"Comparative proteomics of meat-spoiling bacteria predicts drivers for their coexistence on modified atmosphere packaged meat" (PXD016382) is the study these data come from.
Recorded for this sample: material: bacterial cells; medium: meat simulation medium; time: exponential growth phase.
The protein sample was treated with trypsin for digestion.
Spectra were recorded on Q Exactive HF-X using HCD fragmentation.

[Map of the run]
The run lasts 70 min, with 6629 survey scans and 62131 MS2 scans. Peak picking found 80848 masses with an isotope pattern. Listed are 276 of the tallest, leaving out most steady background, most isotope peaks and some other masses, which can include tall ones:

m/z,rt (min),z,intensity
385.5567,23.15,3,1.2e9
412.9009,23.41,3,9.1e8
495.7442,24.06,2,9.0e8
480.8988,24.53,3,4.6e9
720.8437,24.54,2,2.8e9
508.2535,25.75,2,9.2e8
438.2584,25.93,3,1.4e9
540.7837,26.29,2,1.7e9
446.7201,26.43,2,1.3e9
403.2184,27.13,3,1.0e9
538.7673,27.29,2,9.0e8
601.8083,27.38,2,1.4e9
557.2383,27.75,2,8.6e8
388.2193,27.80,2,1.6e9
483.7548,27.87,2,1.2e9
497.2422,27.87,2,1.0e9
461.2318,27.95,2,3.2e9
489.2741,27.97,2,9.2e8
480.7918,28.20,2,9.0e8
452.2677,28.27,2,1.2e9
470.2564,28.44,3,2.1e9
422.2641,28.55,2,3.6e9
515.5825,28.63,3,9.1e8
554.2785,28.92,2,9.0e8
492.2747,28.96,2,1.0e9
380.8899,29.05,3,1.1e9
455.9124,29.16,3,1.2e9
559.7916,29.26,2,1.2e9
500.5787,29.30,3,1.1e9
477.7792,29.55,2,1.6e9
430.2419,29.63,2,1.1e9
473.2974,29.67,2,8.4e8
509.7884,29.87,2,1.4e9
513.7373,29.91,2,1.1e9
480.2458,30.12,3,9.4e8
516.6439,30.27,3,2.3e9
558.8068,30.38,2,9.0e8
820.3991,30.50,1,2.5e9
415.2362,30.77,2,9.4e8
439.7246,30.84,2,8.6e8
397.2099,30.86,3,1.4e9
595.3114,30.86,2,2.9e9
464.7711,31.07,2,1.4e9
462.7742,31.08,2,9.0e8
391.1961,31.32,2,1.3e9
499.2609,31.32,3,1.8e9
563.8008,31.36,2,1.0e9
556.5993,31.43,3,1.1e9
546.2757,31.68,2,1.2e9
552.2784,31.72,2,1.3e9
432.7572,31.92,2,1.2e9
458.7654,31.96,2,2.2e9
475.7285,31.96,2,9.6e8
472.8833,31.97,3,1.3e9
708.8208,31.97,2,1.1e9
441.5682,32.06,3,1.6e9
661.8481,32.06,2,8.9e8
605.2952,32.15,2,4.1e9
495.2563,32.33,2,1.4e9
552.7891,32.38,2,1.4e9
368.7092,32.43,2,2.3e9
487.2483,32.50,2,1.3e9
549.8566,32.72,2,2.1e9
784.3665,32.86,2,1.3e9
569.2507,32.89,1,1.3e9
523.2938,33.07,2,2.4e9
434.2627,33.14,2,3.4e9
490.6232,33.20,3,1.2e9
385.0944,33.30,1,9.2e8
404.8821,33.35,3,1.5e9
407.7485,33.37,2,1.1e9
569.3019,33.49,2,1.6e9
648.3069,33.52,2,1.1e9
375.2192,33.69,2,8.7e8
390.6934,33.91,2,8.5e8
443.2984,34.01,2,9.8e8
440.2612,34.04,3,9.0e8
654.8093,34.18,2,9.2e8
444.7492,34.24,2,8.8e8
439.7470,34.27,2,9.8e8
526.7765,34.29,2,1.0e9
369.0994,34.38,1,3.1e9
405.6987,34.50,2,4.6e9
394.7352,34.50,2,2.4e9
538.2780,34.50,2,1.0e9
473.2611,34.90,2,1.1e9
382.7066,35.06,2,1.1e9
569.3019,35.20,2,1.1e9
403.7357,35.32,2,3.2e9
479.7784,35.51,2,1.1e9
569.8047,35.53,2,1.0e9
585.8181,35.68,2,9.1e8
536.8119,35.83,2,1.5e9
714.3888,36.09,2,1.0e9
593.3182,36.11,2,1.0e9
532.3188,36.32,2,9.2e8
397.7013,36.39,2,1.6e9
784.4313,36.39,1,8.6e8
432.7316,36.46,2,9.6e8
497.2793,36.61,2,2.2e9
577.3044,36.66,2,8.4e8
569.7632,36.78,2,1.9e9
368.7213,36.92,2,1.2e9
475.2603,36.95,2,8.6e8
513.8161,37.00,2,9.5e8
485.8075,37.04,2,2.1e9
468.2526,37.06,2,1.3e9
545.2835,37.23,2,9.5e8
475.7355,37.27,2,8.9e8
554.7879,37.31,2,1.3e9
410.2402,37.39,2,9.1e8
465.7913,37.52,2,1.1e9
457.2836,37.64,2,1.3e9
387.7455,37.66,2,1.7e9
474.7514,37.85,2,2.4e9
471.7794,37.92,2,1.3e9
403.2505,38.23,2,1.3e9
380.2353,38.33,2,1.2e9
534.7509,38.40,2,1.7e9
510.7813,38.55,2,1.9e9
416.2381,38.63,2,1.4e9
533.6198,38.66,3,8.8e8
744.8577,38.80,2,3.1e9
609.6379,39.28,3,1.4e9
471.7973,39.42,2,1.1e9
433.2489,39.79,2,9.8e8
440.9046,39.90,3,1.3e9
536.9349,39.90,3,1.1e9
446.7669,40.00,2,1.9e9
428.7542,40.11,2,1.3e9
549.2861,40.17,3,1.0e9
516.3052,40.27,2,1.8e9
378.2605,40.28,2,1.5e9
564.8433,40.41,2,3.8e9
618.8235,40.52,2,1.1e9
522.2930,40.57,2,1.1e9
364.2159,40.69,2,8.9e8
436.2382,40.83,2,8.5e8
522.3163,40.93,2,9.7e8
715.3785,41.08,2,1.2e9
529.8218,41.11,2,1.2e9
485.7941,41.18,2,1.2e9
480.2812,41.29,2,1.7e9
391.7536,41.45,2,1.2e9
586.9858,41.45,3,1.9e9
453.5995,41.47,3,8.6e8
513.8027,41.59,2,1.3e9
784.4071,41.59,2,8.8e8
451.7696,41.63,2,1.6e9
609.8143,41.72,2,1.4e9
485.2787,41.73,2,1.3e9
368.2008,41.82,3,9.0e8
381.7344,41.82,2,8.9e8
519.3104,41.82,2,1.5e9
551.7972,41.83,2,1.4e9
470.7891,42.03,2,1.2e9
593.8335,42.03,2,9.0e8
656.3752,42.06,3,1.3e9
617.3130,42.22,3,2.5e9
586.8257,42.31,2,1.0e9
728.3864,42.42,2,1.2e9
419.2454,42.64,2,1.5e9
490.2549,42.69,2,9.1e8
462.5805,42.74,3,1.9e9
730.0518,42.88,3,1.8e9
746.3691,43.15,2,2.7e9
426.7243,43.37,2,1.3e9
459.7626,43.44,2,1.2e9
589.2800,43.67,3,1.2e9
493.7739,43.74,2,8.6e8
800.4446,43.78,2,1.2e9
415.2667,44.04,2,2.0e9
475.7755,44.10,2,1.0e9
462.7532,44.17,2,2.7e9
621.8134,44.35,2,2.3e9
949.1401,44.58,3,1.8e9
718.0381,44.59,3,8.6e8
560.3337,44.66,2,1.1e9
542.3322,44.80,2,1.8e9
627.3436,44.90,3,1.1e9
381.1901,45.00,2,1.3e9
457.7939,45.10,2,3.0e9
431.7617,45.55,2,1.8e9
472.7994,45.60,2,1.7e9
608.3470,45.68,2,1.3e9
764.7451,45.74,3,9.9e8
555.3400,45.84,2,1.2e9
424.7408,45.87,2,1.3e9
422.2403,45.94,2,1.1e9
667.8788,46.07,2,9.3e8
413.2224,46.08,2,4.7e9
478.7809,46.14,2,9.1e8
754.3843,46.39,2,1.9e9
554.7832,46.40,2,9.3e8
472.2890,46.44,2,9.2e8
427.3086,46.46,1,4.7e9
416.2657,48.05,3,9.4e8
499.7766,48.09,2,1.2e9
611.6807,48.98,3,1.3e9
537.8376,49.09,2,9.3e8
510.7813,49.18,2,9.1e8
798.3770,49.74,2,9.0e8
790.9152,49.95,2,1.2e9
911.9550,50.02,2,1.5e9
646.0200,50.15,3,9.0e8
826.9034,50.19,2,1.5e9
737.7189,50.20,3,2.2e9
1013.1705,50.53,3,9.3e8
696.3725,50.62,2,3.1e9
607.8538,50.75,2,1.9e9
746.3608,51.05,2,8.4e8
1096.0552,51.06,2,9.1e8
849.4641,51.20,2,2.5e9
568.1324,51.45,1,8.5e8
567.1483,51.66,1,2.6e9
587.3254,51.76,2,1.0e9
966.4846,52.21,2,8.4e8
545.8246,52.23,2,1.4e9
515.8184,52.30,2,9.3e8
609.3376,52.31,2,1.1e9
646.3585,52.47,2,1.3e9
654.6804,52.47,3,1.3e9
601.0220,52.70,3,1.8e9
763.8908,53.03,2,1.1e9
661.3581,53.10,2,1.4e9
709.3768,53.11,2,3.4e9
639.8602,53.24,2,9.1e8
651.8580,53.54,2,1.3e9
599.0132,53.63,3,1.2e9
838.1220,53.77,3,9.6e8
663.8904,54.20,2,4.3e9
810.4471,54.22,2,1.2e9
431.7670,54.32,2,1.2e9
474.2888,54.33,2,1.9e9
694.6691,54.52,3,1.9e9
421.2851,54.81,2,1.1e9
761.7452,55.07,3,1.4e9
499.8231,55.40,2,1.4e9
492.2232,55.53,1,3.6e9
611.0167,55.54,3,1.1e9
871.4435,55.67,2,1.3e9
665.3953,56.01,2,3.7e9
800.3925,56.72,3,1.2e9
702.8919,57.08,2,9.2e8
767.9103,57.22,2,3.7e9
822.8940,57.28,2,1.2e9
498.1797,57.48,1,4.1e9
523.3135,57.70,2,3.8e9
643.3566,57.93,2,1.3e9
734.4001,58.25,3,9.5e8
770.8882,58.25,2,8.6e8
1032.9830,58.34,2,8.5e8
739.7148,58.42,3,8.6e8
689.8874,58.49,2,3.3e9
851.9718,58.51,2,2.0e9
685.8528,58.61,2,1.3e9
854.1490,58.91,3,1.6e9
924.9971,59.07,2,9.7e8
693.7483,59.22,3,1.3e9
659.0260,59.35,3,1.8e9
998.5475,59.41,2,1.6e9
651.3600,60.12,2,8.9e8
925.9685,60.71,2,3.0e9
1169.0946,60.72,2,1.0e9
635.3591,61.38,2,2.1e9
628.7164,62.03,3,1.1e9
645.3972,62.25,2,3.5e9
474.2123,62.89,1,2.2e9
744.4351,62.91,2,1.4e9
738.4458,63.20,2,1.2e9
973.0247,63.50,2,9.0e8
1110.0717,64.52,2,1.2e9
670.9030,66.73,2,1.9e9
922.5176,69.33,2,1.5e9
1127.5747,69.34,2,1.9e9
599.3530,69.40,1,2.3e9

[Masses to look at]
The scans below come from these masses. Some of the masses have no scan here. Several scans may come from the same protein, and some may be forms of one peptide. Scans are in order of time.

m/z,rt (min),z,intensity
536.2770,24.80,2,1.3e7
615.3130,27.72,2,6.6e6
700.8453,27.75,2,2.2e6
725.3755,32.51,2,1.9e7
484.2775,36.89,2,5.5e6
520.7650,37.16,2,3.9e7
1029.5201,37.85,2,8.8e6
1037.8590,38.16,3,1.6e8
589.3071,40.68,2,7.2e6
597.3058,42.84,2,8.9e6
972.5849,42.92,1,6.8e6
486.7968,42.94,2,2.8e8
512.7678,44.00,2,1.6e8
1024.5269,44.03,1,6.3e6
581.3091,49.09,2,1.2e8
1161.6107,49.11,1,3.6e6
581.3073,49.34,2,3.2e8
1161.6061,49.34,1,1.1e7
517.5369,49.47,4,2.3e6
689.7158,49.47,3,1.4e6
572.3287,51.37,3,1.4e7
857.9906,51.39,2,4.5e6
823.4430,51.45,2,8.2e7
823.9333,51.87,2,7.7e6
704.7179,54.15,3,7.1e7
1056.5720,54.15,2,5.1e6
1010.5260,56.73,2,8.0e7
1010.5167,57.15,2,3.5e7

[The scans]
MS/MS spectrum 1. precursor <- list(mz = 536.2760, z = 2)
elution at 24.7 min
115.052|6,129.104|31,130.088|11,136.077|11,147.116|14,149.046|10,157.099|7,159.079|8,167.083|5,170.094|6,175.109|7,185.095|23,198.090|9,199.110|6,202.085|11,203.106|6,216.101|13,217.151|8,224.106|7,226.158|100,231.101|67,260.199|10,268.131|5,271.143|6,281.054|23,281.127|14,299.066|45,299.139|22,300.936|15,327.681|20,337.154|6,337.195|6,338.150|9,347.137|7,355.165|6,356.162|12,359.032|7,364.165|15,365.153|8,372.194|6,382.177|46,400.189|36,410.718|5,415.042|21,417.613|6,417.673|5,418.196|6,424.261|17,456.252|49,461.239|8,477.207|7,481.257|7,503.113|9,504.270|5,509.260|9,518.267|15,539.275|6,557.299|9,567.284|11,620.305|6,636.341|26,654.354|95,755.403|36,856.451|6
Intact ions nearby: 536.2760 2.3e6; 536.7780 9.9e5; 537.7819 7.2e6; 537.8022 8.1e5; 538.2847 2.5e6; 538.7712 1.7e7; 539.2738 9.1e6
Proposed peptide: GGTTTPTPKPD
Confidence in the match: confident, 99%
Source protein: Peptidoglycan hydrolase (RAK27_15350, A0AAW9KA68)
Fragment annotation: 115.052 [b2] | 198.090 [b3-H2O] | 216.101 [b3] | 231.101 [y2] | 299.139 [b4-H2O] | 327.681 [y6²⁺] | 400.189 [b5-H2O] | 418.196 [b5] | 424.261 [internal PTPK] | 456.252 [y4] | 461.239 [b10-NH3²⁺] | 557.299 [y5] | 636.341 [y6-H2O] | 654.354 [y6] | 755.403 [y7] | 856.451 [y8]

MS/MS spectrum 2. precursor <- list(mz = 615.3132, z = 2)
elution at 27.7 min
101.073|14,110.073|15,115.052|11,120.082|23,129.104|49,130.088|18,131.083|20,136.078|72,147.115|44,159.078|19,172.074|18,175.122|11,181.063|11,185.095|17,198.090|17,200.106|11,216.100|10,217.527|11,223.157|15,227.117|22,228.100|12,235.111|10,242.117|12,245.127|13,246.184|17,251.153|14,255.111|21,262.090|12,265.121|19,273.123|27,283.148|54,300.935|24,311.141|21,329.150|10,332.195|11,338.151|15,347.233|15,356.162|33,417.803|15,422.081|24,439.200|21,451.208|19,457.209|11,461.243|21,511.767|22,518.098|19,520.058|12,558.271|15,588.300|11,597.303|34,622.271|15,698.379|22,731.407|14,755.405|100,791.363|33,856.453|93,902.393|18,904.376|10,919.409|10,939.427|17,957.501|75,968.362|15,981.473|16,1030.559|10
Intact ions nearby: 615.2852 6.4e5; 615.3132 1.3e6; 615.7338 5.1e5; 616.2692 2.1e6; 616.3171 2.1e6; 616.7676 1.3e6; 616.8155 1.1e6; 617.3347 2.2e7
Proposed peptide: GGGTTTGSTYTVK
Confidence in the match: confident, 99%
Source protein: Peptidoglycan hydrolase (RAK27_15350, A0AAW9KA68)
Fragment annotation: 115.052 [b2] | 129.104 [y1-H2O] | 130.088 [y1-NH3] | 131.083 [internal GT-CO] | 136.078 [immonium Y] | 147.115 [y1] | 159.078 [internal GT] | 172.074 [b3] | 198.090 [internal GGT-H2O] | 216.100 [internal GGT] | 245.127 [a4] | 246.184 [y2] | 255.111 [b4-H2O] | 265.121 [internal TY] | 273.123 [b4] | 347.233 [y3] | 356.162 [b5-H2O] | 457.209 [b6-H2O] | 698.379 [y6] | 755.405 [y7] | 856.453 [y8] | 957.501 [y9]

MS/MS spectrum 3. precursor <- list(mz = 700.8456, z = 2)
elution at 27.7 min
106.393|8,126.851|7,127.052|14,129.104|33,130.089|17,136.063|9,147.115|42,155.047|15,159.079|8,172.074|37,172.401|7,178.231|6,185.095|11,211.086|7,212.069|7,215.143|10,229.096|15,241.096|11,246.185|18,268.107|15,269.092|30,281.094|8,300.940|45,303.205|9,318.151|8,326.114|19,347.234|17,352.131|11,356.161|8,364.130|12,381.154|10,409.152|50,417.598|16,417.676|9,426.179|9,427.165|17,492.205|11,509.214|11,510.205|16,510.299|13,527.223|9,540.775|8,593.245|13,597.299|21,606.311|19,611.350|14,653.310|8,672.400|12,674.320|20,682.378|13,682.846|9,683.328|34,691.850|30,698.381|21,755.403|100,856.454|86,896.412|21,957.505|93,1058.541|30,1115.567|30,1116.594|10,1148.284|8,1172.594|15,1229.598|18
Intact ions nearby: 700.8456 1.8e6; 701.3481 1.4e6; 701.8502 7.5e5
Relative to scan 2, the neutral mass is about 171.06 Da heavier. The two peak together, so the shorter may have broken off the longer in the ion source. Recurring here: scan 2's y1, y2, y3, y6, y7, y8 and y9.
Proposed peptide: GNGGGTTTGSTYTVK
Confidence in the match: confident, 99%
Source protein: Peptidoglycan hydrolase (RAK27_15350, A0AAW9KA68)
Fragment annotation: 129.104 [y1-H2O] | 130.089 [y1-NH3] | 147.115 [y1] | 155.047 [b2-NH3] | 159.079 [internal GT] | 172.074 [b2] | 211.086 [b3-H2O] | 212.069 [b3-NH3] | 229.096 [b3] | 246.185 [y2] | 268.107 [b4-H2O] | 269.092 [b4-NH3] | 326.114 [b5-NH3] | 347.234 [y3] | 426.179 [b6-H2O] | 427.165 [b6-NH3] | 510.299 [y4] | 527.223 [b7-H2O] | 606.311 [y13-H2O²⁺] | 611.350 [y5] | 698.381 [y6] | 755.403 [y7] | 856.454 [y8] | 957.505 [y9] | 1058.541 [y10] | 1115.567 [y11] | 1172.594 [y12]

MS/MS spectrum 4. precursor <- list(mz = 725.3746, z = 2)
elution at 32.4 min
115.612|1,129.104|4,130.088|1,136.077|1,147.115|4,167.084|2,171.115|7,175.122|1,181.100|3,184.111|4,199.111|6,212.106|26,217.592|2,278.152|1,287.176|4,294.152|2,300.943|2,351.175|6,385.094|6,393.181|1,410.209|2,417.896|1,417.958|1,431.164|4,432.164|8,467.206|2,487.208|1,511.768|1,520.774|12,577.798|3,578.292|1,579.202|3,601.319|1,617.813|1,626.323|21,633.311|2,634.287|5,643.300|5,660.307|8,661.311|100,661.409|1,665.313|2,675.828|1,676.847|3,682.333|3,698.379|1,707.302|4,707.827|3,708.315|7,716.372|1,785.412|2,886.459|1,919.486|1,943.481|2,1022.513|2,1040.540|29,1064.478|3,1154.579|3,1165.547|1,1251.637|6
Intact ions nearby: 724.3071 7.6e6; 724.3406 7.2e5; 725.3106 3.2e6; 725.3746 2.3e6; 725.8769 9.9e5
Proposed peptide: PTPNPGTSSTYTVK
Confidence in the match: confident, 99%
Source protein: Peptidoglycan hydrolase (RAK27_15350, A0AAW9KA68)
Fragment annotation: 129.104 [y1-H2O] | 130.088 [y1-NH3] | 136.077 [immonium Y] | 147.115 [y1] | 171.115 [a2] | 181.100 [b2-H2O] | 199.111 [b2] | 278.152 [b3-H2O] | 393.181 [b4-NH3] | 410.209 [b4] | 511.768 [y10-H2O²⁺] | 520.774 [y10²⁺] | 577.798 [y11²⁺] | 617.813 [y12-NH3²⁺] | 626.323 [y12²⁺] | 676.847 [y13²⁺] | 698.379 [y6] | 716.372 [precursor-H2O²⁺] | 785.412 [y7] | 886.459 [y8] | 943.481 [y9] | 1022.513 [y10-H2O] | 1040.540 [y10] | 1154.579 [y11] | 1251.637 [y12]

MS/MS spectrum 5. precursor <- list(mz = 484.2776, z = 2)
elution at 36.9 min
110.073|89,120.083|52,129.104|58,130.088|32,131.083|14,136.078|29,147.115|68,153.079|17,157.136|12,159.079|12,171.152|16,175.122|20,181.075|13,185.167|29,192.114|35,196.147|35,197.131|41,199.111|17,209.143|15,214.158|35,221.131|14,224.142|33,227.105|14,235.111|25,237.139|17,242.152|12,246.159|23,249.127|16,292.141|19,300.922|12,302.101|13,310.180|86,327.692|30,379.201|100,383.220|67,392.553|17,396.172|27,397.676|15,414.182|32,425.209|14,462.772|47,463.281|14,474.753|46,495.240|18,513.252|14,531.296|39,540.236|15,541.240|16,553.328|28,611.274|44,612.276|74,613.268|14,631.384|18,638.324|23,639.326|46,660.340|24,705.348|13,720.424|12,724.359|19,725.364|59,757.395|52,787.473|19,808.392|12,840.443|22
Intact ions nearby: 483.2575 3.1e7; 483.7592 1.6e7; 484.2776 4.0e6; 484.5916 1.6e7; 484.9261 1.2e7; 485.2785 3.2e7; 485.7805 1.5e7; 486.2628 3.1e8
Proposed peptide: unassigned

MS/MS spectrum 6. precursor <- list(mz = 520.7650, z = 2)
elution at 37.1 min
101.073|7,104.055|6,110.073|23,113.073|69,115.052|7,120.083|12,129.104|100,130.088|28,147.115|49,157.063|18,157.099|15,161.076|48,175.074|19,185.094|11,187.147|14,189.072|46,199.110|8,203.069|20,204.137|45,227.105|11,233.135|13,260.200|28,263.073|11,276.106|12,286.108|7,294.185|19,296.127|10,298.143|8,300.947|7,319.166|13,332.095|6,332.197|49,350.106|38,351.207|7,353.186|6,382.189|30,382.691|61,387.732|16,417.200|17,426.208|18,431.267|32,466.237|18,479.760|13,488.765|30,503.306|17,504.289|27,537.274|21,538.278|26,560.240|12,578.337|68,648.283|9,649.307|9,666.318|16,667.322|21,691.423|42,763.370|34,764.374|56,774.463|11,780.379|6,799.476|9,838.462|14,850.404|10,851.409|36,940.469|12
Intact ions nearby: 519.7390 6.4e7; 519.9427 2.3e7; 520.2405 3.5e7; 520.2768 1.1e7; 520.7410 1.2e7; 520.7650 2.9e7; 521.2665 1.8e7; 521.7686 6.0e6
Proposed peptide: SDM[Oxidation]IFVGQK
Confidence in the match: confident, 99%
Source protein: Peptidoglycan hydrolase (RAK27_15350, A0AAW9KA68)
Fragment annotation: 101.073 [immonium Q] | 104.055 [immonium M] | 120.083 [immonium F] | 129.104 [y1-H2O] | 130.088 [y1-NH3] | 147.115 [y1] | 175.074 [a2] | 203.069 [b2] | 286.108 [b3-CH4SO] | 332.095 [b3-H2O] | 332.197 [y3] | 350.106 [b3] | 431.267 [y4] | 488.765 [precursor-CH4SO²⁺] | 578.337 [y5] | 691.423 [y6] | 774.463 [y7-CH4SO] | 838.462 [y7]
Further peaks fit a co-eluting peptide: GMSPEAFDGK/2 at m/z 519.74, with 189.072 [b2] | 204.137 [y2] | 276.106 [b3] | 319.166 [y3] | 466.237 [y4] | 537.274 [y5] | 666.318 [y6] | 763.370 [y7] | 850.404 [y8]

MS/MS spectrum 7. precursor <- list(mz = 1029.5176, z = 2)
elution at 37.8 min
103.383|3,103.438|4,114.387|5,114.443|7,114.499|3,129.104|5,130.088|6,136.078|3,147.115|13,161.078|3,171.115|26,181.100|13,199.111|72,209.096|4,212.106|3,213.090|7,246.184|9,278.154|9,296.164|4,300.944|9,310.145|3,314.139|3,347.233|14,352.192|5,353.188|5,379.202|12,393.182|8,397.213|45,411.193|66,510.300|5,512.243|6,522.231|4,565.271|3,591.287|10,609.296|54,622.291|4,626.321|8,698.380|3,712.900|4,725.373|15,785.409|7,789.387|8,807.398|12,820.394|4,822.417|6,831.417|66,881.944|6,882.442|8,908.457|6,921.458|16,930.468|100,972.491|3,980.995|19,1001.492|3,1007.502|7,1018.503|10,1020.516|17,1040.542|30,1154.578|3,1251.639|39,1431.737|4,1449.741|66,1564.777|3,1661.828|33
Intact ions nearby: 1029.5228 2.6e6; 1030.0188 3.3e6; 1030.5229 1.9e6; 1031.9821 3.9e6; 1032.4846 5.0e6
Compared with scan 4, the neutral mass is about 608.29 Da heavier. The peaks in common include that scan's b2, y1, y6, y7, y10, y11, y12 and y12²⁺. Shifted by that mass, divided by the ion's charge: that scan's b4 to 1018.503 (b10 here), y11²⁺ to 881.944 (y17²⁺ here), y13²⁺ to 980.995 (y19²⁺ here).
Proposed peptide: PTPTPDPTPNPGTSSTYTVK
Confidence in the match: confident, 99%
Source protein: Peptidoglycan hydrolase (RAK27_15350, A0AAW9KA68)
Fragment annotation: 129.104 [y1-H2O] | 130.088 [y1-NH3] | 136.078 [immonium Y] | 147.115 [y1] | 171.115 [a2] | 181.100 [b2-H2O] | 199.111 [b2] | 212.106 [internal PN] | 213.090 [internal PD] | 246.184 [y2] | 278.154 [b3-H2O] | 296.164 [b3] | 310.145 [internal PDP] | 314.139 [internal TPD] | 347.233 [y3] | 379.202 [b4-H2O] | 397.213 [b4] | 411.193 [internal PTPD] | 510.300 [y4] | 591.287 [b6-H2O] | 609.296 [b6] | 622.291 [internal PDPTPN] | 626.321 [y12²⁺] | 698.380 [y6] | 725.373 [y14²⁺] | 785.409 [y7] | 789.387 [b8-H2O] | 807.398 [b8] | 822.417 [y16-H2O²⁺] | 831.417 [y16²⁺] | 881.944 [y17²⁺] | 882.442 [y17²⁺ M+1] | 921.458 [y18-H2O²⁺] | 930.468 [y18²⁺] | 972.491 [y19-NH3²⁺] | 980.995 [y19²⁺] | 1018.503 [b10] | 1020.516 [precursor-H2O²⁺] | 1040.542 [y10] | 1154.578 [y11] | 1251.639 [y12] | 1431.737 [y14-H2O] | 1449.741 [y14] | 1564.777 [y15] | 1661.828 [y16]

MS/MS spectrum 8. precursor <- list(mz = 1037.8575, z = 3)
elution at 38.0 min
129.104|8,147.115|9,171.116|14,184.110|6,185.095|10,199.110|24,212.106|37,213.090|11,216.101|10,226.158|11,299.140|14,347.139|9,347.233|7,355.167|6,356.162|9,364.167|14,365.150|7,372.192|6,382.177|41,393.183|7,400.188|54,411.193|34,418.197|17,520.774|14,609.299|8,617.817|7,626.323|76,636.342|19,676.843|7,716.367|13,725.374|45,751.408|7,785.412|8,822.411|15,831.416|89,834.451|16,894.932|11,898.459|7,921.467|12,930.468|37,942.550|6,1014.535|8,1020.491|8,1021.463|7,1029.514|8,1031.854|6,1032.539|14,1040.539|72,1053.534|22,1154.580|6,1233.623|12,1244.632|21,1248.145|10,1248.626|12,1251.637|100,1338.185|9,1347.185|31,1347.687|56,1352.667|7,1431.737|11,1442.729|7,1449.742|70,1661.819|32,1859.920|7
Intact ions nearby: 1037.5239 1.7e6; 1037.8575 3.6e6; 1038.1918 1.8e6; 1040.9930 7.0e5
Proposed peptide: GGTTTPTPKPDPTPTPDPTPNPGTSSTYTVK at M+1
Confidence in the match: probable, 90%
Source protein: Peptidoglycan hydrolase (RAK27_15350, A0AAW9KA68)
Fragment annotation: 129.104 [y1-H2O] | 147.115 [y1] | 171.116 [internal TP-CO] | 184.110 [internal PN-CO] | 185.095 [internal PD-CO] | 199.110 [internal TP] | 212.106 [internal PN] | 213.090 [internal PD] | 216.101 [b3] | 226.158 [internal PK] | 299.140 [b4-H2O] | 347.233 [y3] | 400.188 [b5-H2O] | 411.193 [internal PDPT] | 418.197 [b5] | 520.774 [y10²⁺] | 609.299 [internal PDPTPT] | 626.323 [b13²⁺] | 636.342 [internal PTPKPD] | 676.843 [y13²⁺] | 716.367 [b15-H2O²⁺] | 725.374 [b15²⁺] | 785.412 [y7] | 822.411 [b17-H2O²⁺] | 831.416 [b17²⁺] | 930.468 [b19²⁺] | 1029.514 [y20²⁺] | 1031.854 [precursor-NH3³⁺] | 1040.539 [y10] | 1053.534 [b11] | 1154.580 [y11] | 1233.623 [b13-H2O] | 1248.145 [y24²⁺] | 1251.637 [b13] | 1338.185 [y26-H2O²⁺] | 1347.185 [y26²⁺] | 1347.687 [y26²⁺ M+1] | 1431.737 [b15-H2O] | 1449.742 [b15] | 1661.819 [b17] | 1859.920 [b19]

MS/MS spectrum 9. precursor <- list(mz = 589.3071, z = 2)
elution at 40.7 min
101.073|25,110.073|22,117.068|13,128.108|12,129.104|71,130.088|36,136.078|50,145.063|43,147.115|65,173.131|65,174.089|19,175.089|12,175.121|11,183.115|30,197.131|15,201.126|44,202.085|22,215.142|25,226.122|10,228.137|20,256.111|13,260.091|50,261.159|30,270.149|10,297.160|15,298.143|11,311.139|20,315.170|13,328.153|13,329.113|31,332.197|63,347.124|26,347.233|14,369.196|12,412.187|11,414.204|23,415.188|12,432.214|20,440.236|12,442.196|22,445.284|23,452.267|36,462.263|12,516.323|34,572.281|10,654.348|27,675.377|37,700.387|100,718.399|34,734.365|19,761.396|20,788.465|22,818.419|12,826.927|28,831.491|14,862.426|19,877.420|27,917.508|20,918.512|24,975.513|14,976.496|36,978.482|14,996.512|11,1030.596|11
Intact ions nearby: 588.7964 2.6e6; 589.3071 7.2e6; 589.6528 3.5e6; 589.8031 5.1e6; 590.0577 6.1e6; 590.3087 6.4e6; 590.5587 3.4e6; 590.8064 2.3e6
Proposed peptide: SGDSLW[Oxidation]AIANK
Confidence in the match: probable, 90%
Source protein: Peptidoglycan hydrolase (RAK27_15350, A0AAW9KA68)
Fragment annotation: 117.068 [a2] | 129.104 [y1-H2O] | 130.088 [y1-NH3] | 145.063 [b2] | 147.115 [y1] | 260.091 [b3] | 261.159 [y2] | 315.170 [y3-NH3] | 329.113 [b4-H2O] | 332.197 [y3] | 347.124 [b4] | 442.196 [b5-H2O] | 445.284 [y4] | 516.323 [y5] | 718.399 [y6] | 831.491 [y7] | 918.512 [y8]

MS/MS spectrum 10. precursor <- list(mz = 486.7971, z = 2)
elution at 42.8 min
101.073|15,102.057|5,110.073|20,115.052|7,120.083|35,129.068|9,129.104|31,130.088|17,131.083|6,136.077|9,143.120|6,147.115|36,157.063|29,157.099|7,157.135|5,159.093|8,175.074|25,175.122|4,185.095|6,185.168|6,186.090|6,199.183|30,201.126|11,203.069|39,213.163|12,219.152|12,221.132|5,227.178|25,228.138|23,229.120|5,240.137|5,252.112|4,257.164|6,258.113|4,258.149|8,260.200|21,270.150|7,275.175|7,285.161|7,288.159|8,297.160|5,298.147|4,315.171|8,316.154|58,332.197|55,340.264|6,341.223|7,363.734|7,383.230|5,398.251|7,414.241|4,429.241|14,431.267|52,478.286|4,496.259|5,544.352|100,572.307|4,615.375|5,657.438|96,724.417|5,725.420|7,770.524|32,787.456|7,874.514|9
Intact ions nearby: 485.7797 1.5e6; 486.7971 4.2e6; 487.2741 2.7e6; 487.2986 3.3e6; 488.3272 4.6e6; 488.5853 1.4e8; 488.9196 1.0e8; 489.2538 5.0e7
Proposed peptide: SDIILVGQK
Confidence in the match: confident, 99%
Source protein: Peptidoglycan hydrolase (RAK27_15350, A0AAW9KA68)
Fragment annotation: 101.073 [immonium Q] | 129.104 [y1-H2O] | 130.088 [y1-NH3] | 147.115 [y1] | 157.099 [internal VG] | 175.074 [a2] | 185.168 [internal LV-CO] | 186.090 [internal GQ] | 199.183 [internal II-CO] | 201.126 [internal DI-CO] | 203.069 [b2] | 213.163 [internal LV] | 227.178 [internal II] | 229.120 [internal DI] | 257.164 [y2-H2O] | 258.149 [y2-NH3] | 275.175 [y2] | 285.161 [internal VGQ] | 288.159 [a3] | 298.147 [b3-H2O] | 315.171 [y3-NH3] | 316.154 [b3] | 332.197 [y3] | 340.264 [internal IIL] | 414.241 [y4-NH3] | 429.241 [b4] | 431.267 [y4] | 478.286 [precursor-NH3²⁺] | 544.352 [y5] | 657.438 [y6] | 770.524 [y7]

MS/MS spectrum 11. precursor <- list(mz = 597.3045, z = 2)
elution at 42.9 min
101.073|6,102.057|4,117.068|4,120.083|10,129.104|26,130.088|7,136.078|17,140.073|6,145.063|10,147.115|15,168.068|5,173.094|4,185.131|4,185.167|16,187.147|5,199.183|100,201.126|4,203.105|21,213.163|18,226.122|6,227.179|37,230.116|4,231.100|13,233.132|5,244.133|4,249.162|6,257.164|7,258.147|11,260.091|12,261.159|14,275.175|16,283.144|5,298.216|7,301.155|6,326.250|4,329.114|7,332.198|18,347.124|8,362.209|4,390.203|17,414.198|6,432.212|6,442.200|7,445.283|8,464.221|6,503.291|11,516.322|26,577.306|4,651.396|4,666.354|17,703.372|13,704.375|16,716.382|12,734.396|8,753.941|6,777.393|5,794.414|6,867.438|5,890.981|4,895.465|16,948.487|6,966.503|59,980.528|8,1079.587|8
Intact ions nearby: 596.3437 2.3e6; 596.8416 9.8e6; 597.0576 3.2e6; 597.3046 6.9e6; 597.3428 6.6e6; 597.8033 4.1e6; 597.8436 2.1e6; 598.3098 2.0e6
Relative to scan 9, the neutral mass is about 15.99 Da heavier. Recurring here: that scan's b2, b3, b4, y1, y2, y3, y4 and y5. Shifted by that mass: that scan's y6 to 734.396.
Proposed peptide: SGDSLW[Dioxidation]AIANK
Confidence in the match: probable, 90%
Source protein: Peptidoglycan hydrolase (RAK27_15350, A0AAW9KA68)
Fragment annotation: 117.068 [a2] | 129.104 [y1-H2O] | 130.088 [y1-NH3] | 145.063 [b2] | 147.115 [y1] | 244.133 [y2-NH3] | 260.091 [b3] | 261.159 [y2] | 329.114 [b4-H2O] | 332.198 [y3] | 347.124 [b4] | 442.200 [b5-H2O] | 445.283 [y4] | 516.322 [y5] | 734.396 [y6]

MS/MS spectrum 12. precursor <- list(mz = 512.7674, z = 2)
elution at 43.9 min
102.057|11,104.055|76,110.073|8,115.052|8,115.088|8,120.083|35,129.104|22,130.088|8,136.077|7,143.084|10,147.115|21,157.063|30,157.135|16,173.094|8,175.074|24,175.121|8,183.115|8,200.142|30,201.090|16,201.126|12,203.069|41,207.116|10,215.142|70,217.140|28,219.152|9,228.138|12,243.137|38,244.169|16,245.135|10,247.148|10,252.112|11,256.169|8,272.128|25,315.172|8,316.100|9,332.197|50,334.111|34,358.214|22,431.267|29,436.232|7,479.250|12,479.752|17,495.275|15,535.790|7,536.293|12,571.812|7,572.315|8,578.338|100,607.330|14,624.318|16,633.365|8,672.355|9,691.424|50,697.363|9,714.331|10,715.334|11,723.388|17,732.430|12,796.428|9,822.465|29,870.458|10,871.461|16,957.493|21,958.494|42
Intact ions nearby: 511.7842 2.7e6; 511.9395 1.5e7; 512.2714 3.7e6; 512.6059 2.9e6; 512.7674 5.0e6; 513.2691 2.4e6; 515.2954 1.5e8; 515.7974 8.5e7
Against scan 6, this peptide measures about 16.00 Da lighter. Shared peaks include scan 6's b2, y1, y3, y4, y5 and y6. Moved by the same mass: that scan's b3 to 334.111, y7 to 822.465.
Proposed peptide: SDMIFVGQK
Confidence in the match: confident, 99%
Source protein: Peptidoglycan hydrolase (RAK27_15350, A0AAW9KA68)
Fragment annotation: 104.055 [immonium M] | 120.083 [immonium F] | 129.104 [y1-H2O] | 130.088 [y1-NH3] | 147.115 [y1] | 175.074 [a2] | 203.069 [b2] | 217.140 [internal MI-CO] | 219.152 [internal FV-CO] | 245.135 [internal MI] | 247.148 [internal FV] | 315.172 [y3-NH3] | 316.100 [b3-H2O] | 332.197 [y3] | 334.111 [b3] | 431.267 [y4] | 578.338 [y5] | 691.424 [y6] | 822.465 [y7]

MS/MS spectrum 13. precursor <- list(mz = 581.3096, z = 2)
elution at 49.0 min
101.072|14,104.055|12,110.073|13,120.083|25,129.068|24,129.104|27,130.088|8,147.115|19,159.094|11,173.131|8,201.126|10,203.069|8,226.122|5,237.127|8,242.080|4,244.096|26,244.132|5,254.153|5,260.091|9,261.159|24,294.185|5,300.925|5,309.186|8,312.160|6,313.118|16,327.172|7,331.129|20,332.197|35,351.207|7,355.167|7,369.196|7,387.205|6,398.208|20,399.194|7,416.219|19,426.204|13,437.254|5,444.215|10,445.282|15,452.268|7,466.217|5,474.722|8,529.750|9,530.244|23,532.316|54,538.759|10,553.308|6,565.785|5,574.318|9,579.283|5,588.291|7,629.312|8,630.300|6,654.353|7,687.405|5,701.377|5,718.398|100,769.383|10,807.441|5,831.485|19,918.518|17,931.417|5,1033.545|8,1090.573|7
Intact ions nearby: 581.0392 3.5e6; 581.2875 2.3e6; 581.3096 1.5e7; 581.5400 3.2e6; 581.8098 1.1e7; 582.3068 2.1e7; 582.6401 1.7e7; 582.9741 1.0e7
Proposed peptide: AGDSLWSIANK
Confidence in the match: confident, 99%
Source protein: Peptidoglycan hydrolase (RAK27_15350, A0AAW9KA68)
Fragment annotation: 101.072 [a2] | 129.068 [b2] | 129.104 [y1-H2O] | 130.088 [y1-NH3] | 147.115 [y1] | 159.094 [immonium W] | 173.131 [internal SL-CO] | 201.126 [internal SL] | 203.069 [internal DS] | 242.080 [internal GDS-H2O] | 244.096 [b3] | 244.132 [y2-NH3] | 260.091 [internal GDS] | 261.159 [y2] | 313.118 [b4-H2O] | 331.129 [b4] | 332.197 [y3] | 369.196 [internal SLW-H2O] | 387.205 [internal SLW] | 416.219 [a5] | 426.204 [b5-H2O] | 444.215 [b5] | 445.282 [y4] | 532.316 [y5] | 630.300 [b6] | 701.377 [y6-NH3] | 718.398 [y6] | 831.485 [y7] | 918.518 [y8] | 1033.545 [y9] | 1090.573 [y10]

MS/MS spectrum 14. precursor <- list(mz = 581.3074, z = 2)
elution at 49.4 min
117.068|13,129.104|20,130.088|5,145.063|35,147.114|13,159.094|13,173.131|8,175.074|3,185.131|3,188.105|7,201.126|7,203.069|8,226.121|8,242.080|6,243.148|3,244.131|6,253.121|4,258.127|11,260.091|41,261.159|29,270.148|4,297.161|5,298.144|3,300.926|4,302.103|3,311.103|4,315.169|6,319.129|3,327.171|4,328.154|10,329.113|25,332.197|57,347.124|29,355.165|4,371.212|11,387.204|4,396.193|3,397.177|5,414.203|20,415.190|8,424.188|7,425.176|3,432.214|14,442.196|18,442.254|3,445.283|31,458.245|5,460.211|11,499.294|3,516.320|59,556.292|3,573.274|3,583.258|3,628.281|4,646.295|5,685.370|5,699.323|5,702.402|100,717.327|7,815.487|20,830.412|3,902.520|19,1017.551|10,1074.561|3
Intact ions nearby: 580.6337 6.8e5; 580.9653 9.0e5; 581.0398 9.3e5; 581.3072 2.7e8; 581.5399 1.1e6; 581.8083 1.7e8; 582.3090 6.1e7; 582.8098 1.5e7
Against scan 9, this peptide measures about 16.00 Da lighter. Shared peaks include that scan's b2, b3, b4, y1, y2, y3, y4 and y5. Moved by the same mass: that scan's y6 to 702.402, y7 to 815.487, y8 to 902.520.
Proposed peptide: SGDSLWAIANK
Confidence in the match: confident, 99%
Source protein: Peptidoglycan hydrolase (RAK27_15350, A0AAW9KA68)
Fragment annotation: 117.068 [a2] | 129.104 [y1-H2O] | 130.088 [y1-NH3] | 145.063 [b2] | 147.114 [y1] | 159.094 [immonium W] | 173.131 [internal SL-CO] | 175.074 [internal DS-CO] | 185.131 [internal AI] | 201.126 [internal SL] | 203.069 [internal DS] | 242.080 [b3-H2O] | 243.148 [y2-H2O] | 244.131 [y2-NH3] | 258.127 [internal WA] | 260.091 [b3] | 261.159 [y2] | 315.169 [y3-NH3] | 319.129 [a4] | 329.113 [b4-H2O] | 332.197 [y3] | 347.124 [b4] | 371.212 [internal LWA] | 387.204 [internal SLW] | 432.214 [a5] | 442.196 [b5-H2O] | 442.254 [internal WAIA] | 445.283 [y4] | 458.245 [internal SLWA] | 460.211 [b5] | 499.294 [y5-NH3] | 516.320 [y5] | 628.281 [b6-H2O] | 646.295 [b6] | 685.370 [y6-NH3] | 699.323 [b7-H2O] | 702.402 [y6] | 717.327 [b7] | 815.487 [y7] | 830.412 [b8] | 902.520 [y8] | 1017.551 [y9] | 1074.561 [y10]

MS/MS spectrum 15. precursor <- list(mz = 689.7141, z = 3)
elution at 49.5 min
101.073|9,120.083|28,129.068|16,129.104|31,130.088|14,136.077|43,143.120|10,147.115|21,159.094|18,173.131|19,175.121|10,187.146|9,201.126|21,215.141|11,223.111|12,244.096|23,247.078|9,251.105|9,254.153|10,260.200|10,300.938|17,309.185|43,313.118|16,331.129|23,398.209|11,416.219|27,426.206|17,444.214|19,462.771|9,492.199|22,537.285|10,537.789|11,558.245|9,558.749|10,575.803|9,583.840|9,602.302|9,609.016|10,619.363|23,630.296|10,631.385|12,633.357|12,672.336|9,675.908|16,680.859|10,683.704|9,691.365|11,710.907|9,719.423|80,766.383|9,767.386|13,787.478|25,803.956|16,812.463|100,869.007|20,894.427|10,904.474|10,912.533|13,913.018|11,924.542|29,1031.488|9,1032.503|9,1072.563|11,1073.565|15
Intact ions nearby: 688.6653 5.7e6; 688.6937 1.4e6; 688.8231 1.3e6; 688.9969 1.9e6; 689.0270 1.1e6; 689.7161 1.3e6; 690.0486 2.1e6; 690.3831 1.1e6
Against scan 13, this peptide measures about 905.52 Da heavier. Recurring here: scan 13's b2, b3, b4, b5, b6 and y1.
Proposed peptide: AGDSLWSIANKHGVSVANLK
Confidence in the match: confident, 99%
Source protein: Peptidoglycan hydrolase (RAK27_15350, A0AAW9KA68)
Fragment annotation: 101.073 [a2] | 129.068 [b2] | 129.104 [y1-H2O] | 130.088 [y1-NH3] | 147.115 [y1] | 159.094 [immonium W] | 173.131 [internal SL-CO] | 201.126 [internal SL] | 244.096 [b3] | 260.200 [y2] | 313.118 [b4-H2O] | 331.129 [b4] | 416.219 [a5] | 426.206 [b5-H2O] | 444.214 [b5] | 462.771 [y9²⁺] | 583.840 [y11²⁺] | 602.302 [a6] | 619.363 [y12²⁺] | 630.296 [b6] | 631.385 [y6] | 675.908 [y13²⁺] | 683.704 [precursor-H2O³⁺] | 710.907 [y14-NH3²⁺] | 719.423 [y14²⁺] | 787.478 [y8] | 803.956 [y15-NH3²⁺] | 812.463 [y15²⁺] | 869.007 [y16²⁺] | 904.474 [b18²⁺] | 924.542 [y9]

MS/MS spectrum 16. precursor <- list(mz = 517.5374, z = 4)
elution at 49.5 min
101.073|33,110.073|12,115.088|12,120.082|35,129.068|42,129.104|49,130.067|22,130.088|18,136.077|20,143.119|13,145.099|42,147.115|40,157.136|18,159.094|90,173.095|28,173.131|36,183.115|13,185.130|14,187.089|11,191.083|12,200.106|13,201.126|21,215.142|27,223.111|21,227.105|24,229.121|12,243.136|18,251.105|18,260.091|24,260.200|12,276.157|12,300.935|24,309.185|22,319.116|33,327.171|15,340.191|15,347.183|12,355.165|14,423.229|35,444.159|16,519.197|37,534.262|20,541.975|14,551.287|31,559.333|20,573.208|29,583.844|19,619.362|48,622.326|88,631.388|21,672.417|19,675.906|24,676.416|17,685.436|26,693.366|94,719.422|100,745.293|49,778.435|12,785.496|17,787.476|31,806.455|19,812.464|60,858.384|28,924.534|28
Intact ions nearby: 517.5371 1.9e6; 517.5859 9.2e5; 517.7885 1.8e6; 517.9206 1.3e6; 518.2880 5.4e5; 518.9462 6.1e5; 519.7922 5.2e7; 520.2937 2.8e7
Same neutral mass as scan 15, in a different charge state and at about the same time. Recurring here: that scan's y6, y8, y9, y11²⁺, y12²⁺, y13²⁺, y14²⁺ and y15²⁺.
Proposed peptide: AGDSLWSIANKHGVSVANLK
Confidence in the match: confident, 99%
Source protein: Peptidoglycan hydrolase (RAK27_15350, A0AAW9KA68)
Fragment annotation: 101.073 [a2] | 110.073 [immonium H] | 129.068 [b2] | 129.104 [y1-H2O] | 130.088 [y1-NH3] | 147.115 [y1] | 159.094 [immonium W] | 260.091 [internal GDS] | 260.200 [y2] | 541.975 [y15³⁺] | 583.844 [y11²⁺] | 619.362 [y12²⁺] | 631.388 [y6] | 675.906 [y13²⁺] | 719.422 [y14²⁺] | 787.476 [y8] | 812.464 [y15²⁺] | 924.534 [y9]

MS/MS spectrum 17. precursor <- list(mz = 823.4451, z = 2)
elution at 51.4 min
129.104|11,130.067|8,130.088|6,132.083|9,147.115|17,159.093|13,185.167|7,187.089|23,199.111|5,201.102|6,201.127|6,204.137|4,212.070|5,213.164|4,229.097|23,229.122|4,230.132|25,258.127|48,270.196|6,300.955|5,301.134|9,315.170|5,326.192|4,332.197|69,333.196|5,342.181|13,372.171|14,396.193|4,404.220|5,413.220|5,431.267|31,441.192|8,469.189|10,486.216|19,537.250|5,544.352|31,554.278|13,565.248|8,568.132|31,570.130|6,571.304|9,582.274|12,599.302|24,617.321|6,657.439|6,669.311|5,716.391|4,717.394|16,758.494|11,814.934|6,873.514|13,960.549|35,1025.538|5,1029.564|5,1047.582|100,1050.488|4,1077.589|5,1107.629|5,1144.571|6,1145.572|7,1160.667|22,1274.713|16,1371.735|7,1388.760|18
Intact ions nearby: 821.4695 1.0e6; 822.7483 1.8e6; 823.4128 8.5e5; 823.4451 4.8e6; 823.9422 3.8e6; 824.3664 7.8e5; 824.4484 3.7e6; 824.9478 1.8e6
Proposed peptide: AWNNLSSDTILVGQK
Confidence in the match: confident, 99%
Source protein: Peptidoglycan hydrolase (RAK27_15350, A0AAW9KA68)
Fragment annotation: 129.104 [y1-H2O] | 130.088 [y1-NH3] | 147.115 [y1] | 159.093 [immonium W] | 185.167 [internal LV-CO] | 201.102 [internal NN-CO] | 201.127 [internal LS] | 213.164 [internal LV] | 229.097 [internal NN] | 230.132 [a2] | 258.127 [b2] | 301.134 [internal WN] | 315.170 [y3-NH3] | 332.197 [y3] | 342.181 [internal NNL] | 372.171 [b3] | 431.267 [y4] | 469.189 [b4-NH3] | 486.216 [b4] | 544.352 [y5] | 571.304 [a5] | 582.274 [b5-NH3] | 599.302 [b5] | 657.439 [y6] | 669.311 [b6-NH3] | 758.494 [y7] | 814.934 [precursor-NH3²⁺] | 873.514 [y8] | 960.549 [y9] | 1029.564 [y10-H2O] | 1047.582 [y10] | 1160.667 [y11] | 1274.713 [y12] | 1371.735 [y13-NH3] | 1388.760 [y13]

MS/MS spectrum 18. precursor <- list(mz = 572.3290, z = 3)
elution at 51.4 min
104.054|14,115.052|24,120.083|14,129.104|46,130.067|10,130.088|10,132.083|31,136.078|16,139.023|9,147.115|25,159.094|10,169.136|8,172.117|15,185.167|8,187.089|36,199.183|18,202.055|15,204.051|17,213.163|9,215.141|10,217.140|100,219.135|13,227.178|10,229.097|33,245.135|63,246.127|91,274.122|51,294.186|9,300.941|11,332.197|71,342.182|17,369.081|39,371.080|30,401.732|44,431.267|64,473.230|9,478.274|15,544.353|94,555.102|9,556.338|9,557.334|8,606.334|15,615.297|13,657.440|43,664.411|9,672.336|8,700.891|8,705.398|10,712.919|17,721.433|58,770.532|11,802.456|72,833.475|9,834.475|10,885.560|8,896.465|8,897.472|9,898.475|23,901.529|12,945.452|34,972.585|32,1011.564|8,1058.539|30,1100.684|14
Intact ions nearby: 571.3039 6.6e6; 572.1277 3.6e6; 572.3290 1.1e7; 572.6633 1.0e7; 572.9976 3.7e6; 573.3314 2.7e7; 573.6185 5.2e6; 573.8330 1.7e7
Relative to scan 10, this peptide measures about 742.39 Da heavier. The peaks in common include scan 10's y1, y3, y4, y5 and y6. Shifted by that mass: that scan's b2 to 945.452 (b8 here), b3 to 1058.539 (b9 here).
Proposed peptide: SWNNLKSDIILVGQK
Confidence in the match: confident, 99%
Source protein: Peptidoglycan hydrolase (RAK27_15350, A0AAW9KA68)
Fragment annotation: 129.104 [y1-H2O] | 130.088 [y1-NH3] | 147.115 [y1] | 159.094 [immonium W] | 185.167 [internal LV-CO] | 199.183 [internal II-CO] | 213.163 [internal LV] | 227.178 [internal II] | 229.097 [internal NN] | 246.127 [a2] | 274.122 [b2] | 332.197 [y3] | 342.182 [internal NNL] | 431.267 [y4] | 473.230 [b8²⁺] | 544.353 [y5] | 615.297 [b5] | 657.440 [y6] | 664.411 [y12²⁺] | 712.919 [y13-NH3²⁺] | 721.433 [y13²⁺] | 885.560 [y8] | 945.452 [b8] | 972.585 [y9] | 1058.539 [b9] | 1100.684 [y10]

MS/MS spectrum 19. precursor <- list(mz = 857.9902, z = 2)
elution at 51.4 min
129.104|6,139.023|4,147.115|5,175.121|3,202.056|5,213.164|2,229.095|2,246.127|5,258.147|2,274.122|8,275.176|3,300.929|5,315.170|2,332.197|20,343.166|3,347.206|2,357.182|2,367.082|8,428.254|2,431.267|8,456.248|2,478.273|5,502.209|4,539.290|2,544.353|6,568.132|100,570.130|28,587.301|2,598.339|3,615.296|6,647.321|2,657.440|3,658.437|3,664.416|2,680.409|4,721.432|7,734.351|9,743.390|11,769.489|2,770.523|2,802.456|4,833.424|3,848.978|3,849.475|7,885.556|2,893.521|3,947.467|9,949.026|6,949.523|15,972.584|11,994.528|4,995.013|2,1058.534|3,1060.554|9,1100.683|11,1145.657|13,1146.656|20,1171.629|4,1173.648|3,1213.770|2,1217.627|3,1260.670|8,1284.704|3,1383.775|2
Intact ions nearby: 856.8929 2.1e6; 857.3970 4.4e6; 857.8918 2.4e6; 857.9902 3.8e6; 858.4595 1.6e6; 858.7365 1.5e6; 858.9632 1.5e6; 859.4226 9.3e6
Same neutral mass as scan 18, at another charge and at about the same time. Shared peaks include that scan's y4, y5, y6, y8, y9, y10, y12²⁺ and y13²⁺.
Proposed peptide: SWNNLKSDIILVGQK
Confidence in the match: confident, 99%
Source protein: Peptidoglycan hydrolase (RAK27_15350, A0AAW9KA68)
Fragment annotation: 129.104 [y1-H2O] | 147.115 [y1] | 246.127 [a2] | 258.147 [y2-NH3] | 274.122 [b2] | 275.176 [y2] | 315.170 [y3-NH3] | 332.197 [y3] | 431.267 [y4] | 502.209 [b4] | 544.353 [y5] | 587.301 [a5] | 615.296 [b5] | 657.440 [y6] | 664.416 [y12²⁺] | 721.432 [y13²⁺] | 743.390 [b6] | 770.523 [y7] | 848.978 [precursor-H2O²⁺] | 849.475 [precursor-NH3²⁺] | 885.556 [y8] | 972.584 [y9] | 1058.534 [b9] | 1100.683 [y10] | 1171.629 [b10] | 1213.770 [y11] | 1284.704 [b11] | 1383.775 [b12]
Further peaks fit a co-eluting peptide: LDAGVSILNVSGGADTAR/2 at m/z 858.46, with 175.121 [y1] | 347.206 [y3] | 357.182 [b4] | 647.321 [y7] | 734.351 [y8] | 833.424 [y9] | 947.467 [y10] | 1060.554 [y11] | 1260.670 [y13]

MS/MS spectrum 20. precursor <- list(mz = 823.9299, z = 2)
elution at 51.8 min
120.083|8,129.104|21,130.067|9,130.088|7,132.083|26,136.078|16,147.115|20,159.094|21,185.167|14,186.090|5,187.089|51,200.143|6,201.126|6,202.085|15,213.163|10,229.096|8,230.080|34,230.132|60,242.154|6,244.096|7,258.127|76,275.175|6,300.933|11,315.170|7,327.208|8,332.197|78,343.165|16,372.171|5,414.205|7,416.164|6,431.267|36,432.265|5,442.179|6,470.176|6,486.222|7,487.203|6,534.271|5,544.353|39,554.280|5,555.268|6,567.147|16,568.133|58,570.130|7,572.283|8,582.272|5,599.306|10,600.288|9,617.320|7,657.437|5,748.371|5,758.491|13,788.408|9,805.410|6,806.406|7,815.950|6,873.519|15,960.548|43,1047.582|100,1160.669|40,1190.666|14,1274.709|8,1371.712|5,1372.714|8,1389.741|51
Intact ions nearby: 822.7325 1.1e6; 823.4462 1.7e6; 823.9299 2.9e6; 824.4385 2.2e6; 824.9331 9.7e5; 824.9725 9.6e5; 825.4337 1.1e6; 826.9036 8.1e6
Relative to scan 17, the neutral mass is about 0.97 Da heavier. Shared peaks include scan 17's y4, y5, y6, y7, y8, y9, y10 and y11. Moved by the same mass: scan 17's y13 to 1389.741.
Proposed peptide: AWNN[Deamidated]LSSDTILVGQK
Confidence in the match: likely, 65%
Lower-ranked matches: AWN[Deamidated]NLSSDTILVGQK - unlikely, 30%
Source protein: Peptidoglycan hydrolase (RAK27_15350, A0AAW9KA68)
Fragment annotation, taking the likeliest candidate: 129.104 [y1-H2O] | 130.088 [y1-NH3] | 147.115 [y1] | 159.094 [immonium W] | 185.167 [internal LV-CO] | 186.090 [internal GQ] | 201.126 [internal LS] | 202.085 [internal NN[Deamidated]-CO] | 213.163 [internal LV] | 230.080 [internal NN[Deamidated]] | 230.132 [a2] | 258.127 [b2] | 275.175 [y2] | 315.170 [y3-NH3] | 332.197 [y3] | 343.165 [internal NN[Deamidated]L] | 372.171 [b3] | 416.164 [internal WNN[Deamidated]] | 431.267 [y4] | 470.176 [b4-NH3] | 487.203 [b4] | 544.353 [y5] | 582.272 [b5-H2O] | 600.288 [b5] | 657.437 [y6] | 758.491 [y7] | 788.408 [y14²⁺] | 873.519 [y8] | 960.548 [y9] | 1047.582 [y10] | 1160.669 [y11] | 1372.714 [y13-NH3] | 1389.741 [y13]

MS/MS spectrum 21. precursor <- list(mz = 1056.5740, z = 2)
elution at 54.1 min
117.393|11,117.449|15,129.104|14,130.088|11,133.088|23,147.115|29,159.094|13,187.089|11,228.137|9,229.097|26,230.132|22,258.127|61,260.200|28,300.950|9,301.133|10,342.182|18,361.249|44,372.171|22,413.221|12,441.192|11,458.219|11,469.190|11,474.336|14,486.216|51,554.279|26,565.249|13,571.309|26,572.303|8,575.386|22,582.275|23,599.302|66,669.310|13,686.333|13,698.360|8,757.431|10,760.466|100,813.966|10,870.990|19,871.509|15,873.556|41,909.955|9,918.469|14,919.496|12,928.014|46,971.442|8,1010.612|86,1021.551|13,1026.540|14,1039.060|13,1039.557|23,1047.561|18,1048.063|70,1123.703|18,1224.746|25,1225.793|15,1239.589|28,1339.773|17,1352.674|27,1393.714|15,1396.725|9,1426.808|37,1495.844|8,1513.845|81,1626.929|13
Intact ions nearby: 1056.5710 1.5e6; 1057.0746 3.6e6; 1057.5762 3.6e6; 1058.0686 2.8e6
Proposed peptide: AWNNLSSDTIHIGQTLTIK
Confidence in the match: confident, 99%
Source protein: Peptidoglycan hydrolase (RAK27_15350, A0AAW9KA68)
Fragment annotation: 129.104 [y1-H2O] | 130.088 [y1-NH3] | 147.115 [y1] | 159.094 [immonium W] | 228.137 [internal NL] | 229.097 [internal NN] | 230.132 [a2] | 258.127 [b2] | 260.200 [y2] | 301.133 [internal WN] | 342.182 [internal NNL] | 361.249 [y3] | 372.171 [b3] | 458.219 [a4] | 469.190 [b4-NH3] | 474.336 [y4] | 486.216 [b4] | 571.309 [a5] | 575.386 [y5] | 582.275 [b5-NH3] | 599.302 [b5] | 669.310 [b6-NH3] | 686.333 [b6] | 757.431 [y14²⁺] | 760.466 [y7] | 813.966 [y15²⁺] | 870.990 [y16²⁺] | 873.556 [y8] | 918.469 [b17-NH3²⁺] | 919.496 [y17-NH3²⁺] | 928.014 [y17²⁺] | 971.442 [b9-H2O] | 1010.612 [y9] | 1047.561 [precursor-H2O²⁺] | 1048.063 [precursor-NH3²⁺] | 1123.703 [y10] | 1224.746 [y11] | 1239.589 [b11] | 1339.773 [y12] | 1352.674 [b12] | 1426.808 [y13] | 1495.844 [y14-H2O] | 1513.845 [y14] | 1626.929 [y15]

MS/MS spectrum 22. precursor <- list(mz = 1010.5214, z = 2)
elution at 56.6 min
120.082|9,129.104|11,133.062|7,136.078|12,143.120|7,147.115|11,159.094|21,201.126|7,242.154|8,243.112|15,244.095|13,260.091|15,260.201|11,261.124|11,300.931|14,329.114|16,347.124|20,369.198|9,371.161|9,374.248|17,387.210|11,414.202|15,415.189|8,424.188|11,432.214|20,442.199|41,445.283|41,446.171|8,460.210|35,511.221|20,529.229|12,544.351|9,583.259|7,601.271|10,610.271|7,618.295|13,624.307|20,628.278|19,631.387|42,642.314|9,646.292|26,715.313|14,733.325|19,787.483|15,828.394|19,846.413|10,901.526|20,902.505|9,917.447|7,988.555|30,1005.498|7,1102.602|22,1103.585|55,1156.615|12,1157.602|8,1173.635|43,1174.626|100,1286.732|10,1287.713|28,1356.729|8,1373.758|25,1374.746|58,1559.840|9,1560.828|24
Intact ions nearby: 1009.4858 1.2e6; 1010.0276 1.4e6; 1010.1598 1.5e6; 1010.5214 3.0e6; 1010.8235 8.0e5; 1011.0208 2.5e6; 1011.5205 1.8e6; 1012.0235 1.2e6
Proposed peptide: SGDSLWSIAN[Deamidated]SNGVSVANLK
Confidence in the match: likely, 80%
Lower-ranked matches: SGDSLWSIANSN[Deamidated]GVSVANLK - unlikely, 15%
Source protein: Peptidoglycan hydrolase (RAK27_15350, A0AAW9KA68)
Fragment annotation, taking the likeliest candidate: 129.104 [y1-H2O] | 147.115 [y1] | 159.094 [immonium W] | 201.126 [internal SL] | 260.091 [b3] | 260.201 [y2] | 329.114 [b4-H2O] | 347.124 [b4] | 369.198 [internal SLW-H2O] | 374.248 [y3] | 387.210 [internal SLW] | 432.214 [a5] | 442.199 [b5-H2O] | 445.283 [y4] | 460.210 [b5] | 544.351 [y5] | 618.295 [a6] | 628.278 [b6-H2O] | 631.387 [y6] | 646.292 [b6] | 715.313 [b7-H2O] | 733.325 [b7] | 787.483 [y8] | 828.394 [b8-H2O] | 846.413 [b8] | 901.526 [y9] | 917.447 [b9] | 988.555 [y10] | 1103.585 [y11] | 1156.615 [y12-H2O] | 1157.602 [y12-NH3] | 1174.626 [y12] | 1287.713 [y13] | 1356.729 [y14-H2O] | 1374.746 [y14] | 1560.828 [y15]

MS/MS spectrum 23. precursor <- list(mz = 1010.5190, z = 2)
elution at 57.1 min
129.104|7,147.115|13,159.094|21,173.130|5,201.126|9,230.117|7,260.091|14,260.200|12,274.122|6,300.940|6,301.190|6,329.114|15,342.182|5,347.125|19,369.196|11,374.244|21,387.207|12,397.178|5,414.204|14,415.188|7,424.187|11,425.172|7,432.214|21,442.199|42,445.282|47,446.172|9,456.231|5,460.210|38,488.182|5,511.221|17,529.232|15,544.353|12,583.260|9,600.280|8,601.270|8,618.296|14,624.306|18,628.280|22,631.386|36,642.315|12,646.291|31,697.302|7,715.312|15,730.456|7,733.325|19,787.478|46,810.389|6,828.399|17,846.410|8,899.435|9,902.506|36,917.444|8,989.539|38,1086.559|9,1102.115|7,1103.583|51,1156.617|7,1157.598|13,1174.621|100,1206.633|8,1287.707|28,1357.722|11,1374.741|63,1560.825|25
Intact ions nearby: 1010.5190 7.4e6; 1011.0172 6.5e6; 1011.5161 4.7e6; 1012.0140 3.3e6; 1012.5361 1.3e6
Proposed peptide: SGDSLWSIANSN[Deamidated]GVSVANLK
Confidence in the match: confident, 99%
Source protein: Peptidoglycan hydrolase (RAK27_15350, A0AAW9KA68)
Fragment annotation: 129.104 [y1-H2O] | 147.115 [y1] | 159.094 [immonium W] | 173.130 [internal SL-CO] | 201.126 [internal SL] | 260.091 [b3] | 260.200 [y2] | 274.122 [internal WS] | 329.114 [b4-H2O] | 347.125 [b4] | 369.196 [internal SLW-H2O] | 374.244 [y3] | 387.207 [internal SLW] | 432.214 [a5] | 442.199 [b5-H2O] | 445.282 [y4] | 460.210 [b5] | 544.353 [y5] | 618.296 [a6] | 628.280 [b6-H2O] | 631.386 [y6] | 646.291 [b6] | 715.312 [b7-H2O] | 730.456 [y7] | 733.325 [b7] | 787.478 [y8] | 828.399 [b8-H2O] | 846.410 [b8] | 899.435 [b9-H2O] | 902.506 [y9] | 917.444 [b9] | 989.539 [y10] | 1086.559 [y11-NH3] | 1103.583 [y11] | 1156.617 [y12-H2O] | 1157.598 [y12-NH3] | 1174.621 [y12] | 1287.707 [y13] | 1357.722 [y14-NH3] | 1374.741 [y14] | 1560.825 [y15]

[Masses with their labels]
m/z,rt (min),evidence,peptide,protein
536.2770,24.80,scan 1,GGTTTPTPKPD,Peptidoglycan hydrolase (A0AAW9KA68)
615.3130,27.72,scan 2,GGGTTTGSTYTVK,Peptidoglycan hydrolase (A0AAW9KA68)
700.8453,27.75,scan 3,GNGGGTTTGSTYTVK,Peptidoglycan hydrolase (A0AAW9KA68)
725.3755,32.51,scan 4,PTPNPGTSSTYTVK,Peptidoglycan hydrolase (A0AAW9KA68)
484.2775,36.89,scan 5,unknown,-
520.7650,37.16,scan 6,SDM[Oxidation]IFVGQK,Peptidoglycan hydrolase (A0AAW9KA68)
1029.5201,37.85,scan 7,PTPTPDPTPNPGTSSTYTVK,Peptidoglycan hydrolase (A0AAW9KA68)
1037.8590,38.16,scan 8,GGTTTPTPKPDPTPTPDPTPNPGTSSTYTVK at M+1,Peptidoglycan hydrolase (A0AAW9KA68)
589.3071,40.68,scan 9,SGDSLW[Oxidation]AIANK,Peptidoglycan hydrolase (A0AAW9KA68)
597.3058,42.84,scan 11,SGDSLW[Dioxidation]AIANK,Peptidoglycan hydrolase (A0AAW9KA68)
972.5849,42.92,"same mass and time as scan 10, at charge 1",SDIILVGQK,Peptidoglycan hydrolase (A0AAW9KA68)
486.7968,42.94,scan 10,SDIILVGQK,Peptidoglycan hydrolase (A0AAW9KA68)
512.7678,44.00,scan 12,SDMIFVGQK,Peptidoglycan hydrolase (A0AAW9KA68)
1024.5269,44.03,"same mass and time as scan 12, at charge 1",SDMIFVGQK,Peptidoglycan hydrolase (A0AAW9KA68)
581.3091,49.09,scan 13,AGDSLWSIANK,Peptidoglycan hydrolase (A0AAW9KA68)
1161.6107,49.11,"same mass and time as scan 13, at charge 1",AGDSLWSIANK,Peptidoglycan hydrolase (A0AAW9KA68)
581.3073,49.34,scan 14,SGDSLWAIANK,Peptidoglycan hydrolase (A0AAW9KA68)
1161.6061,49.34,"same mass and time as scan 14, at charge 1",SGDSLWAIANK,Peptidoglycan hydrolase (A0AAW9KA68)
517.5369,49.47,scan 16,AGDSLWSIANKHGVSVANLK,Peptidoglycan hydrolase (A0AAW9KA68)
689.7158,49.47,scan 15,AGDSLWSIANKHGVSVANLK,Peptidoglycan hydrolase (A0AAW9KA68)
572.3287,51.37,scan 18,SWNNLKSDIILVGQK,Peptidoglycan hydrolase (A0AAW9KA68)
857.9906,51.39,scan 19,SWNNLKSDIILVGQK,Peptidoglycan hydrolase (A0AAW9KA68)
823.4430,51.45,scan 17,AWNNLSSDTILVGQK,Peptidoglycan hydrolase (A0AAW9KA68)
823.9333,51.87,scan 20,AWNN[Deamidated]LSSDTILVGQK (site uncertain),Peptidoglycan hydrolase (A0AAW9KA68)
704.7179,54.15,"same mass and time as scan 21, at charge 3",AWNNLSSDTIHIGQTLTIK,Peptidoglycan hydrolase (A0AAW9KA68)
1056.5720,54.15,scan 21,AWNNLSSDTIHIGQTLTIK,Peptidoglycan hydrolase (A0AAW9KA68)
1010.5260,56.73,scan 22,SGDSLWSIAN[Deamidated]SNGVSVANLK (site uncertain),Peptidoglycan hydrolase (A0AAW9KA68)
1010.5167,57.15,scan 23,SGDSLWSIANSN[Deamidated]GVSVANLK,Peptidoglycan hydrolase (A0AAW9KA68)

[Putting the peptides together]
- Scans 1, 2, 3, 4, 6, 7, 8, 9, 10, 11, 12, 13, 14, 15, 16, 17, 18, 19, 20, 21, 22 and 23: 15 peptides of Peptidoglycan hydrolase (RAK27_15350, A0AAW9KA68). These scans cover residues 380-388, 393-458, 481-506, 516-534 and 568-602 of its 809 residues.